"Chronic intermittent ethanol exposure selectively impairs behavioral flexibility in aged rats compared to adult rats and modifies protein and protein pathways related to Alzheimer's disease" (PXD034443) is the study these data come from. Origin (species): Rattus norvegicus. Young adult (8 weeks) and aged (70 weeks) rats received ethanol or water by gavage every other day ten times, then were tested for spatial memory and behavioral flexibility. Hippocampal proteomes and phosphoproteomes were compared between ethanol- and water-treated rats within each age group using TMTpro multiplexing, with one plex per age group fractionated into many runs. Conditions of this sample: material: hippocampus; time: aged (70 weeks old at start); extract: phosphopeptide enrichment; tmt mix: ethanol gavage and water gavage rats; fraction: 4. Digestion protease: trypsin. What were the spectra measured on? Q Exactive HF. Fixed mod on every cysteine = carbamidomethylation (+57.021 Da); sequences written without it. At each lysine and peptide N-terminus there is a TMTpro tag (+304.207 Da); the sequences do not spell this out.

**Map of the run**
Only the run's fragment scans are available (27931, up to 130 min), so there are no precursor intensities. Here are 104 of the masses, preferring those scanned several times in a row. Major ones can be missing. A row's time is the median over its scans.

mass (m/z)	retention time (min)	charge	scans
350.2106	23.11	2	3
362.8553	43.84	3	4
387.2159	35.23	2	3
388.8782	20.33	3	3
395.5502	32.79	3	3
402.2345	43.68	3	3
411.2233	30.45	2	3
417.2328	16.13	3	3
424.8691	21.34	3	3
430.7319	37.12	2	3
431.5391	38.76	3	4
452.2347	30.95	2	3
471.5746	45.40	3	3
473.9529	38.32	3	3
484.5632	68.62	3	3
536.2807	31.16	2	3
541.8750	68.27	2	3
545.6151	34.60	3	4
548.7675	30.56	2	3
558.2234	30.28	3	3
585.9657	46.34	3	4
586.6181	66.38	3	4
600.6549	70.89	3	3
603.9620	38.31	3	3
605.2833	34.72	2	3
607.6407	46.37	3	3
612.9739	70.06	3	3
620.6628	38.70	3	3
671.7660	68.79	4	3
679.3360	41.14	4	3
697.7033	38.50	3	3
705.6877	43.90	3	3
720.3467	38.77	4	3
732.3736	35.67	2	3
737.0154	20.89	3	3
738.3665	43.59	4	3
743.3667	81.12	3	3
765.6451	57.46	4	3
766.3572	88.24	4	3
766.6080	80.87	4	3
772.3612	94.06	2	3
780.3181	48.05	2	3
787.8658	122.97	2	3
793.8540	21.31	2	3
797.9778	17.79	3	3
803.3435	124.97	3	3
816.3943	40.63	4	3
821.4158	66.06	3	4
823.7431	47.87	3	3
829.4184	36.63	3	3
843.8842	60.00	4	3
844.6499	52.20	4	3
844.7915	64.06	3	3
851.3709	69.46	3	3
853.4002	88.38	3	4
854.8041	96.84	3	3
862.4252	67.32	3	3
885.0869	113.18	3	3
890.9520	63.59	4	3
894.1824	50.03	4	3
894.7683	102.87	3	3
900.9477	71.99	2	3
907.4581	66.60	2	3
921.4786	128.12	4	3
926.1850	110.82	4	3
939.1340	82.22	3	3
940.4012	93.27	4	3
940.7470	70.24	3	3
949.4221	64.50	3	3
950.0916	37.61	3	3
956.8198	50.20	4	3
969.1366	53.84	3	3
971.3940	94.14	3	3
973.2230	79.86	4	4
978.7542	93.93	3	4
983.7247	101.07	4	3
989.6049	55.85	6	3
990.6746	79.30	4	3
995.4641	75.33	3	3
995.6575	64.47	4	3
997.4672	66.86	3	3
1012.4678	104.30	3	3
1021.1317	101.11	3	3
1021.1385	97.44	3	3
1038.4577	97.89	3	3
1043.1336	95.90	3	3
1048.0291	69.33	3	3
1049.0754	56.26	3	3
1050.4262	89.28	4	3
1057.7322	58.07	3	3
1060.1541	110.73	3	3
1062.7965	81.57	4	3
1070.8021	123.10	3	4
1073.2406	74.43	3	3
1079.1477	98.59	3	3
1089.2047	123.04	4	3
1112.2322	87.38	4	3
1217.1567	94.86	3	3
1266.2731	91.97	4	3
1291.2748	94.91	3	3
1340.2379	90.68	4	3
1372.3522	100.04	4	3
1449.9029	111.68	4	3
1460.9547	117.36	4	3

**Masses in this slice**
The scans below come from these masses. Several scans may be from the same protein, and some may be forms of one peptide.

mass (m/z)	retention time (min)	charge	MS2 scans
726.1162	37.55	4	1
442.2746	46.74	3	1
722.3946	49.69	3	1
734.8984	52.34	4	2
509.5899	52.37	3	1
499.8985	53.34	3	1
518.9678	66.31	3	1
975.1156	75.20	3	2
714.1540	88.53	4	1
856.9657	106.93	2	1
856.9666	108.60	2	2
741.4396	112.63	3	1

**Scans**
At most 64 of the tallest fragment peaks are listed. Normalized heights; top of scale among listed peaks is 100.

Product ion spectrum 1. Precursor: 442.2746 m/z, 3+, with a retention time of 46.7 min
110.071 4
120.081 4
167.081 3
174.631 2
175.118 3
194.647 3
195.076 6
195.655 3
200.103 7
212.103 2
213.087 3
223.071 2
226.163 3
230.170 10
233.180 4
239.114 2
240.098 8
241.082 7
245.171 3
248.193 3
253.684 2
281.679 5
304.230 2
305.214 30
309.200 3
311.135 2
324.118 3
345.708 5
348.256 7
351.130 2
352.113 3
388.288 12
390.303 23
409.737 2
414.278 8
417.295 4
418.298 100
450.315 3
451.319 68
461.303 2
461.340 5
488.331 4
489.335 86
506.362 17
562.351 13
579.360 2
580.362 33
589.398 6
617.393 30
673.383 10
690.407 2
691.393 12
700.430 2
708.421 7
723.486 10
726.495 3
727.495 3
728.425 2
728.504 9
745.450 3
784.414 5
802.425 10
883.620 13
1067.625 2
Fragment annotation: 451.319 (y1) | 226.163 (y1^2) | 580.362 (y2) | 708.421 (y3) | 418.298 (b1) | 489.335 (b2) | 617.393 (b4) | 745.450 (b5) | 562.351 (y2-18) | 281.679 (y2-18^2) | 690.407 (y3-18) | 691.393 (y3-17) | 345.708 (y3-18^2) | 409.737 (y5-18^2) | 728.425 (b5-17) | 390.303 (a1) | 461.340 (a2) | 589.398 (a4) | 200.103 (int AAG) | 305.214 (tag ion)
Candidates:
1. IAAGQEK 0.99
From: RING finger protein 141 (Rnf141, Q6IV57)

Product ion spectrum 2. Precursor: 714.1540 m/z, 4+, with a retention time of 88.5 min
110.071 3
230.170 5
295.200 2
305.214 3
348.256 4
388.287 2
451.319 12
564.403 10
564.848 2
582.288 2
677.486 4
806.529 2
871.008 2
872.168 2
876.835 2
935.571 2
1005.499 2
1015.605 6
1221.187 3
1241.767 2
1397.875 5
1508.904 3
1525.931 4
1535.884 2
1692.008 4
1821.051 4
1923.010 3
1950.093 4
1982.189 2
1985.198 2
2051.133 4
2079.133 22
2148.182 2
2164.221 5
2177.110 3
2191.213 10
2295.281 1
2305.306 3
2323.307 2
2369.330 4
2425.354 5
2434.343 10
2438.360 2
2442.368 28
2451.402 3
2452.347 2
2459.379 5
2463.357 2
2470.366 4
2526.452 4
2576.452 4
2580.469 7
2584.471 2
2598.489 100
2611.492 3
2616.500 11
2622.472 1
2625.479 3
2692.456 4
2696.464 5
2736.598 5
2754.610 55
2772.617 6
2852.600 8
Fragment annotation: 451.319 (y1) | 564.403 (y2) | 677.486 (y3) | 806.529 (y4) | 935.571 (y5) | 1015.605 (b3) | 564.848 (b4^2) | 1241.767 (b5) | 1397.875 (b6) | 1525.931 (b7) | 2177.110 (b12) | 871.008 (y12-98^2) | 1508.904 (b7-17) | 1692.008 (b9-98) | 1821.051 (b10-98) | 1950.093 (b11-98) | 2079.133 (b12-98) | 2305.306 (b14-98) | 305.214 (tag ion)
Candidates:
1. YKDIIRQPS[Phospho]EEEIIK 0.99
From: Astrocytic phosphoprotein PEA-15 (Pea15, Q5U318)

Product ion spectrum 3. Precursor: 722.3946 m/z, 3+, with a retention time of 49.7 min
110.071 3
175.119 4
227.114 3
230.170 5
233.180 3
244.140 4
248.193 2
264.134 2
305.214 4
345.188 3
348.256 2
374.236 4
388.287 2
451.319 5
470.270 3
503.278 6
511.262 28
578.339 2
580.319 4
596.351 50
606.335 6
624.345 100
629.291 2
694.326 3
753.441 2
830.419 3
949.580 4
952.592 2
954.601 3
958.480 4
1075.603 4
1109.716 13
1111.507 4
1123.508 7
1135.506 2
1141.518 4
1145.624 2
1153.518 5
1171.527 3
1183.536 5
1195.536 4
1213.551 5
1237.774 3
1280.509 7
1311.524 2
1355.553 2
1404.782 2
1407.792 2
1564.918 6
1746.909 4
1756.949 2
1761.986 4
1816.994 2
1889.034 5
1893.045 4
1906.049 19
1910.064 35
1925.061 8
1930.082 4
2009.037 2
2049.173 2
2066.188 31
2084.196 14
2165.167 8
Fragment annotation: 451.319 (y1) | 1109.716 (y4) | 1237.774 (y5) | 1564.918 (y8) | 1153.518 (b7) | 503.278 (b2-98) | 830.419 (b5-98) | 958.480 (b6-98) | 1135.506 (b7-18) | 2165.167 (parent) | 305.214 (tag ion)
Candidates:
1. S[Phospho]EPTEQPEKK 0.90
From: Atlastin-1 (Atl1, Q6PST4)

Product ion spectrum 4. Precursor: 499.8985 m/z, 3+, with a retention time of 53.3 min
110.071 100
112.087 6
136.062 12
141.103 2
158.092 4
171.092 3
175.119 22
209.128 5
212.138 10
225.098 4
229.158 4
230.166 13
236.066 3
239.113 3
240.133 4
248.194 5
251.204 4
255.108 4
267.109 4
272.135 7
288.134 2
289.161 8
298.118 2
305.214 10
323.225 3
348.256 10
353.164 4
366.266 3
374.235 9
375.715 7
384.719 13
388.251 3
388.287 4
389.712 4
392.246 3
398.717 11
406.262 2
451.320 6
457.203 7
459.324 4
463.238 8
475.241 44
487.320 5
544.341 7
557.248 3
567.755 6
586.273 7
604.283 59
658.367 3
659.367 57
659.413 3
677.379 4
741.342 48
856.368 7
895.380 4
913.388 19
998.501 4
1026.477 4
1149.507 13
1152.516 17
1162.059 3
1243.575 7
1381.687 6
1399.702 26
Fragment annotation: 175.119 (y1) | 289.161 (y2) | 475.241 (y3) | 604.283 (y4) | 741.342 (y5) | 856.368 (y6) | 913.388 (y7) | 457.203 (y7^2) | 1026.477 (y8) | 158.092 (y1-17) | 272.135 (y2-17) | 586.273 (y4-18) | 895.380 (y7-18) | 487.320 (b2-98) | 544.341 (b3-98) | 659.367 (b4-98) | 398.717 (b5-98^2) | 463.238 (b6-98^2) | 239.113 (int HE-28) | 267.109 (int HE) | 110.071 (imm(H)) | 112.087 (imm(R-17)) | 305.214 (tag ion)
Candidates:
1. S[Phospho]LGDHEWNR 0.99
From: PTPRF interacting protein alpha 2 (Ppfia2, A0A8I6AM56)

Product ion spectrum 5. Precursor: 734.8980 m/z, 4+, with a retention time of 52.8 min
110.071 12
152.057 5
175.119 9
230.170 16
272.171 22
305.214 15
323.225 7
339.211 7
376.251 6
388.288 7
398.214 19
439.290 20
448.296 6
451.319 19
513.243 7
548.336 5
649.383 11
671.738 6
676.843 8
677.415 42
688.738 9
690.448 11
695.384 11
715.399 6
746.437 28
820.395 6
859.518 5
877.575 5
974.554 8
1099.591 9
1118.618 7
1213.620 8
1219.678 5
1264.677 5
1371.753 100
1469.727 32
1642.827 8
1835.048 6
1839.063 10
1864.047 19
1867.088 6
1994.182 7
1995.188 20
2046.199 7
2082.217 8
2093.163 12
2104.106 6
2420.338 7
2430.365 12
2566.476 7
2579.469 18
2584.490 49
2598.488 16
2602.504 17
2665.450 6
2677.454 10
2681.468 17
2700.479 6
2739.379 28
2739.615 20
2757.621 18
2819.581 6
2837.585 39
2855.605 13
Fragment annotation: 451.319 (y1) | 677.415 (b4) | 859.518 (y5-98) | 746.437 (b5-18) | 305.214 (tag ion)
Candidates:
1. TSLASSGSKFLYET[Phospho]DIPK 0.15
2. TSLASSGS[Phospho]KFLYETDIPK 0.10
3. TSLAS[Phospho]SGSKFLYETDIPK 0.05
4. TSLASS[Phospho]GSKFLYETDIPK 0.05
5. something unlisted 0.65
From: Marker of proliferation Ki-67 (Mki67, D4A0Y6), if the peptide is right

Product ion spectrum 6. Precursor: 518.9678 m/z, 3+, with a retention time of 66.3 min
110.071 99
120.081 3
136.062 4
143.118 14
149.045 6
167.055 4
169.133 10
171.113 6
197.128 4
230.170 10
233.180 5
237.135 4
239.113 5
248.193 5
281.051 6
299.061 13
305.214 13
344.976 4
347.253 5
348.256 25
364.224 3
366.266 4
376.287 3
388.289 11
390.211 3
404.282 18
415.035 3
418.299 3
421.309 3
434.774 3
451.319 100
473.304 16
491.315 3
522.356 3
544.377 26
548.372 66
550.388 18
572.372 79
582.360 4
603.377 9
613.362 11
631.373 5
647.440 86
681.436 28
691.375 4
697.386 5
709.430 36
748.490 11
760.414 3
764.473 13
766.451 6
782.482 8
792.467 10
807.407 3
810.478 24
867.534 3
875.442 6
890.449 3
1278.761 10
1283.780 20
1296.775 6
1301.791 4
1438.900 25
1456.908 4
Fragment annotation: 451.319 (y1) | 550.388 (y2) | 647.440 (y3) | 748.490 (y4) | 404.282 (b1) | 807.407 (b4) | 867.534 (y5-18) | 473.304 (b2-98) | 572.372 (b3-98) | 709.430 (b4-98) | 810.478 (b5-98) | 890.449 (b5-18) | 376.287 (a1) | 169.133 (int PV-28) | 197.128 (int PV) | 237.135 (int VH) | 239.113 (int HT) | 110.071 (imm(H)) | 305.214 (tag ion)
Candidates:
1. VS[Phospho]VHTPVK 0.95
From: Arf-GAP with coiled-coil, ANK repeat and PH domain-containing protein 2 (Acap2, Q5FVC7)

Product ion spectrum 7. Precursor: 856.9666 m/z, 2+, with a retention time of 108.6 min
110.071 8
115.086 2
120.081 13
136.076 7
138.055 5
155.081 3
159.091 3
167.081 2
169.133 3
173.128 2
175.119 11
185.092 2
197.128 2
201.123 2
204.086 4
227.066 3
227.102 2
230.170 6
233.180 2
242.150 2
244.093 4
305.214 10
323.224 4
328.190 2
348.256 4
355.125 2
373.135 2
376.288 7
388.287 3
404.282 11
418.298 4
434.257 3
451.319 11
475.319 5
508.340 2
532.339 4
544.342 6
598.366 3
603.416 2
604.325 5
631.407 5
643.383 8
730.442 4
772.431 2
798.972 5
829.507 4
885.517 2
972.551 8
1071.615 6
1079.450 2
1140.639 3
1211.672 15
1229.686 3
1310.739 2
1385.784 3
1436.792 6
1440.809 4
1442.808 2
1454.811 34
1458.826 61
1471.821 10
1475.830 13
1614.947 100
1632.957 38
Fragment annotation: 175.119 (y1) | 643.383 (y6) | 772.431 (y7) | 885.517 (y8) | 972.551 (y9) | 1071.615 (y10) | 404.282 (b1) | 475.319 (b2) | 434.257 (y8-18^2) | 1140.639 (y11-98) | 1211.672 (y12-98) | 544.342 (b3-98) | 730.442 (b5-98) | 376.288 (a1) | 305.214 (tag ion)
Candidates:
1. VAS[Phospho]VSLEGLNLAR 0.99
From: PTPRF interacting protein alpha 2 (Ppfia2, A0A8I6AM56)

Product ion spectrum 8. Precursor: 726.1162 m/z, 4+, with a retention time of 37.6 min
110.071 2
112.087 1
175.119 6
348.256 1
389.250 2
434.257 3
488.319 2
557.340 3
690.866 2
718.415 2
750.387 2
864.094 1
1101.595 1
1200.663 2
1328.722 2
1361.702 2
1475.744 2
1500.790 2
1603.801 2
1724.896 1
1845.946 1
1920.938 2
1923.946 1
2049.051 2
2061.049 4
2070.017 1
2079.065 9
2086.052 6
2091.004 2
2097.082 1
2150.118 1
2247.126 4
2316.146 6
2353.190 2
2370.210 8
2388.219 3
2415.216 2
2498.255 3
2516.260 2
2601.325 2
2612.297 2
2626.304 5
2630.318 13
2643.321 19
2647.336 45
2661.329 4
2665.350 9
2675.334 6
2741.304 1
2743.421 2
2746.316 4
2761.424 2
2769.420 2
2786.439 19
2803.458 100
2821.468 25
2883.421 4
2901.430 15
Fragment annotation: 175.119 (y1) | 389.250 (y3) | 488.319 (y4) | 434.257 (b1) | 718.415 (b3) | 1101.595 (b8) | 1200.663 (b9) | 1328.722 (b10) | 1724.896 (b15) | 2247.126 (b19) | 557.340 (y5-98) | 1361.702 (y13-98) | 1475.744 (y14-98) | 1603.801 (y15-98) | 2086.052 (y21-98) | 2370.210 (y23-98) | 2316.146 (b20-98) | 2415.216 (b21-98) | 2516.260 (b22-98) | 2901.430 (parent) | 110.071 (imm(H)) | 112.087 (imm(R-17))
Candidates:
1. EQRPGSAAVQNGPAGHNRDS[Phospho]VTLR 0.99
From: Raftlin lipid raft linker 1 (Rftn1, A0ABK0M184)

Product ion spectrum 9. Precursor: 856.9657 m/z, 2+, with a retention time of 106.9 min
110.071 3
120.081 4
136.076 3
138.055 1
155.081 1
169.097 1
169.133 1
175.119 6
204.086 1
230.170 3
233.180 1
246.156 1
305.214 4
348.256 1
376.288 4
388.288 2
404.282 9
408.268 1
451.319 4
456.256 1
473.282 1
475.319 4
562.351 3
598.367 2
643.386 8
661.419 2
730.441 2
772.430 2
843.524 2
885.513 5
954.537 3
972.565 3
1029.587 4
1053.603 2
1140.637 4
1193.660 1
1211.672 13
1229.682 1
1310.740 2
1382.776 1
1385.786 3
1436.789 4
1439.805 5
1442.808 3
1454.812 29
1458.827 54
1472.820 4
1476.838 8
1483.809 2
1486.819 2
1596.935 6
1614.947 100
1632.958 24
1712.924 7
The same precursor as scan 7, but 2 min earlier. A modification may sit on another residue here, which would move the fragments between the two sites. Recurring here: that scan's b1, b2, y1, y6, y7 and y8.
Fragment annotation: 175.119 (y1) | 246.156 (y2) | 473.282 (y4) | 643.386 (y6) | 772.430 (y7) | 885.513 (y8) | 404.282 (b1) | 475.319 (b2) | 562.351 (b3) | 661.419 (b4) | 456.256 (y4-17) | 954.537 (y9-98) | 1053.603 (y10-98) | 1140.637 (y11-98) | 1211.672 (y12-98) | 730.441 (b5-98) | 843.524 (b6-98) | 972.565 (b7-98) | 1029.587 (b8-98) | 376.288 (a1) | 1712.924 (parent) | 305.214 (tag ion)
Candidates:
1. VASVS[Phospho]LEGLNLAR 0.99
From: PTPRF interacting protein alpha 2 (Ppfia2, A0A8I6AM56)

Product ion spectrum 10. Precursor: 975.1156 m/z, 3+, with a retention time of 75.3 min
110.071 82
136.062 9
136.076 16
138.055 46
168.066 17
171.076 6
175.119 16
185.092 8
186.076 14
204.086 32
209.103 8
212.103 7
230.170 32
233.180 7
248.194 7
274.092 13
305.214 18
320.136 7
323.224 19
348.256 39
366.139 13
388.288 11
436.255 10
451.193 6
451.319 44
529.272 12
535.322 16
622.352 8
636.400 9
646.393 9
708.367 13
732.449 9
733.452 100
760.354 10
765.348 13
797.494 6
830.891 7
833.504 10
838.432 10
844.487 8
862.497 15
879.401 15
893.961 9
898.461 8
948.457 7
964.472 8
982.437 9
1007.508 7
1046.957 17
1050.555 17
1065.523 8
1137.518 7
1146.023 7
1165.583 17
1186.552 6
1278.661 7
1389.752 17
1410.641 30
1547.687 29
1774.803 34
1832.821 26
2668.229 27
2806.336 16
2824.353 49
Fragment annotation: 451.319 (y1) | 636.400 (y3) | 733.452 (y4) | 862.497 (y5) | 1050.555 (y7) | 1165.583 (y8) | 1278.661 (y9) | 708.367 (y10^2) | 436.255 (b1) | 535.322 (b2) | 622.352 (b3) | 838.432 (b5) | 844.487 (y5-18) | 1146.023 (y19-98^2) | 964.472 (b7-98) | 1065.523 (b8-98) | 1410.641 (b11-98) | 1547.687 (b12-98) | 830.891 (b13-98^2) | 1832.821 (b15-98) | 982.437 (b16-98^2) | 1046.957 (b17-98^2) | 110.071 (imm(H)) | 305.214 (tag ion)
Candidates:
1. MVSSEGS[Phospho]TESEHLDGMEPGQK 0.65
2. MVSSEGSTES[Phospho]EHLDGMEPGQK 0.15
3. MVSSEGST[Phospho]ESEHLDGMEPGQK 0.10
4. MVSS[Phospho]EGSTESEHLDGMEPGQK 0.05
From: PTPRF interacting protein alpha 2 (Ppfia2, A0A8I6AM56)

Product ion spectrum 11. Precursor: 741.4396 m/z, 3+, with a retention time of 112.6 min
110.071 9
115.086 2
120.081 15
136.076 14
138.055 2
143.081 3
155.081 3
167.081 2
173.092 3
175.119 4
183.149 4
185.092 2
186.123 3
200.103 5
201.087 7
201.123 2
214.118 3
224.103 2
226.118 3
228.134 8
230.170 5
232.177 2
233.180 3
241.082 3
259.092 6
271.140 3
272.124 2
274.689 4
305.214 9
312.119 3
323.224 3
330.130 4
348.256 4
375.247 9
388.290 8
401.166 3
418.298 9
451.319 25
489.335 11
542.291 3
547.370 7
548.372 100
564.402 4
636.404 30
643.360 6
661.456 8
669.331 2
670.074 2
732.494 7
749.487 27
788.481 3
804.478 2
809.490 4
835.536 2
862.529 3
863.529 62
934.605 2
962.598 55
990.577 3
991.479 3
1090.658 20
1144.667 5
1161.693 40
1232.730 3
Fragment annotation: 451.319 (y1) | 548.372 (y2) | 274.689 (y2^2) | 661.456 (y3) | 732.494 (y4) | 990.577 (y6) | 418.298 (b1) | 489.335 (b2) | 636.404 (b3) | 749.487 (b4) | 863.529 (b5) | 962.598 (b6) | 1090.658 (b7) | 1161.693 (b8) | 1232.730 (b9) | 1144.667 (b8-17) | 835.536 (a5) | 934.605 (a6) | 115.086 (int AA-28) | 143.081 (int AA) | 173.092 (int AE-28) | 186.123 (int NV-28) | 200.103 (int QA) | 201.087 (int AE) | 214.118 (int NV) | 228.134 (int LN) | 241.082 (int EE-18) | 259.092 (int EE) | 271.140 (int QAA) | 272.124 (int AAE) | 312.119 (int AEE-18) | 330.130 (int AEE) | 401.166 (int AAEE) | 120.081 (imm(F)) | 305.214 (tag ion)
Candidates:
1. LAFLNVQAAEEALPK 0.99
From: Glycerol-3-phosphate dehydrogenase, mitochondrial (Gpd2, P35571)

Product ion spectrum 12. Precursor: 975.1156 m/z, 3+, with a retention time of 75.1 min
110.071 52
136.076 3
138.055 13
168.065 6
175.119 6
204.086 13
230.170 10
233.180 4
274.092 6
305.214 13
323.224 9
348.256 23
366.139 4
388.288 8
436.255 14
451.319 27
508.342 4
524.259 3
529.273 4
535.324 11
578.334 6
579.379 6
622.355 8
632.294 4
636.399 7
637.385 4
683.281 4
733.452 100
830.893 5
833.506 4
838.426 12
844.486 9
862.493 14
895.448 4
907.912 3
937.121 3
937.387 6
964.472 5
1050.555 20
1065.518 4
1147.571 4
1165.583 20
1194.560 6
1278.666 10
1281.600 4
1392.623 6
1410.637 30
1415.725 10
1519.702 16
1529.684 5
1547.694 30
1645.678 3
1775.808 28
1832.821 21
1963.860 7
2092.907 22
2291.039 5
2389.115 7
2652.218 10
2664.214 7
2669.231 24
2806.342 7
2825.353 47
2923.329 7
Fragment annotation: 451.319 (y1) | 579.379 (y2) | 636.399 (y3) | 733.452 (y4) | 862.493 (y5) | 1050.555 (y7) | 1165.583 (y8) | 1278.666 (y9) | 1415.725 (y10) | 436.255 (b1) | 535.324 (b2) | 622.355 (b3) | 838.426 (b5) | 895.448 (b6) | 1645.678 (b12) | 937.387 (b14^2) | 844.486 (y5-18) | 1147.571 (y8-18) | 2291.039 (y19-98) | 964.472 (b7-98) | 1065.518 (b8-98) | 1194.560 (b9-98) | 1281.600 (b10-98) | 1410.637 (b11-98) | 1547.694 (b12-98) | 830.893 (b13-98^2) | 1775.808 (b14-98) | 1832.821 (b15-98) | 1963.860 (b16-98) | 2092.907 (b17-98) | 2923.329 (parent) | 110.071 (imm(H)) | 305.214 (tag ion)
Candidates:
1. MVSSEGS[Phospho]TESEHLDGMEPGQK 0.75
2. MVSSEGST[Phospho]ESEHLDGMEPGQK 0.15
3. MVSSEGSTES[Phospho]EHLDGMEPGQK 0.05
From: PTPRF interacting protein alpha 2 (Ppfia2, A0A8I6AM56)

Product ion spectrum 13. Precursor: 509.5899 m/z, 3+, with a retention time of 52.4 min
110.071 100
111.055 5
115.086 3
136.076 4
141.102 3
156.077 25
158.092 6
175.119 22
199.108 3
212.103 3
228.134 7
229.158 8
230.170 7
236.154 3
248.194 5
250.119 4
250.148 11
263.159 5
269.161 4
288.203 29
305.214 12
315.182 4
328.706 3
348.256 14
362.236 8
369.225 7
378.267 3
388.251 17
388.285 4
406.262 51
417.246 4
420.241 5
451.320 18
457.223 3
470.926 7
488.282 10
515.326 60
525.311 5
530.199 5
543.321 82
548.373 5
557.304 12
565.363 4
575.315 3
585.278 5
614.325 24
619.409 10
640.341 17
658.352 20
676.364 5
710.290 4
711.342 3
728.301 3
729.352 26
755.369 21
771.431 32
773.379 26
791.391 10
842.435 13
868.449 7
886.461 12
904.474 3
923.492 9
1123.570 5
Fragment annotation: 175.119 (y1) | 288.203 (y2) | 417.246 (y3) | 488.282 (y4) | 575.315 (y5) | 406.262 (b1) | 543.321 (b2) | 328.706 (b3^2) | 771.431 (b4) | 158.092 (y1-17) | 557.304 (y5-18) | 658.352 (y6-98) | 773.379 (y7-98) | 886.461 (y8-98) | 525.311 (b2-18) | 263.159 (b2-18^2) | 378.267 (a1) | 515.326 (a2) | 110.071 (imm(H)) | 305.214 (tag ion)
Candidates:
1. THLDT[Phospho]SAELR 0.55
2. THLDTS[Phospho]AELR 0.45
From: PTPRF interacting protein alpha 2 (Ppfia2, A0A8I6AM56)

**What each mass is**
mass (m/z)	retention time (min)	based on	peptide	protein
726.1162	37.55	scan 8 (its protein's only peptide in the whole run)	EQRPGSAAVQNGPAGHNRDS[Phospho]VTLR	Rftn1 (rests on one peptide)
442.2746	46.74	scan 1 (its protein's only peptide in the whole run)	IAAGQEK	Rnf141 (rests on one peptide)
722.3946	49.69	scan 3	S[Phospho]EPTEQPEKK	Atl1
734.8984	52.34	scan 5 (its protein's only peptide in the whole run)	TSLASSGSKFLYET[Phospho]DIPK (only a guess)	Mki67, if the peptide is right (rests on one peptide)
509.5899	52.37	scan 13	THLDT[Phospho]SAELR (site uncertain)	Ppfia2
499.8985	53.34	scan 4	S[Phospho]LGDHEWNR	Ppfia2
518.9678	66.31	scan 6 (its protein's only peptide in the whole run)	VS[Phospho]VHTPVK	Acap2 (rests on one peptide)
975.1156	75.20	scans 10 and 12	MVSSEGS[Phospho]TESEHLDGMEPGQK (site uncertain)	Ppfia2
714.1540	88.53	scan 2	YKDIIRQPS[Phospho]EEEIIK	Pea15
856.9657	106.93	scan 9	VASVS[Phospho]LEGLNLAR	Ppfia2
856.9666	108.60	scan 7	VAS[Phospho]VSLEGLNLAR	Ppfia2
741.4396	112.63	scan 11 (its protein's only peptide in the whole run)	LAFLNVQAAEEALPK	Gpd2 (rests on one peptide)

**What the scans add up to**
- Scans 4, 7, 9, 10, 12 and 13: 4 peptides of PTPRF interacting protein alpha 2 (Ppfia2, A0A8I6AM56). These scans cover residues 230-250, 551-560, 598-606 and 689-701 of its 1261 residues.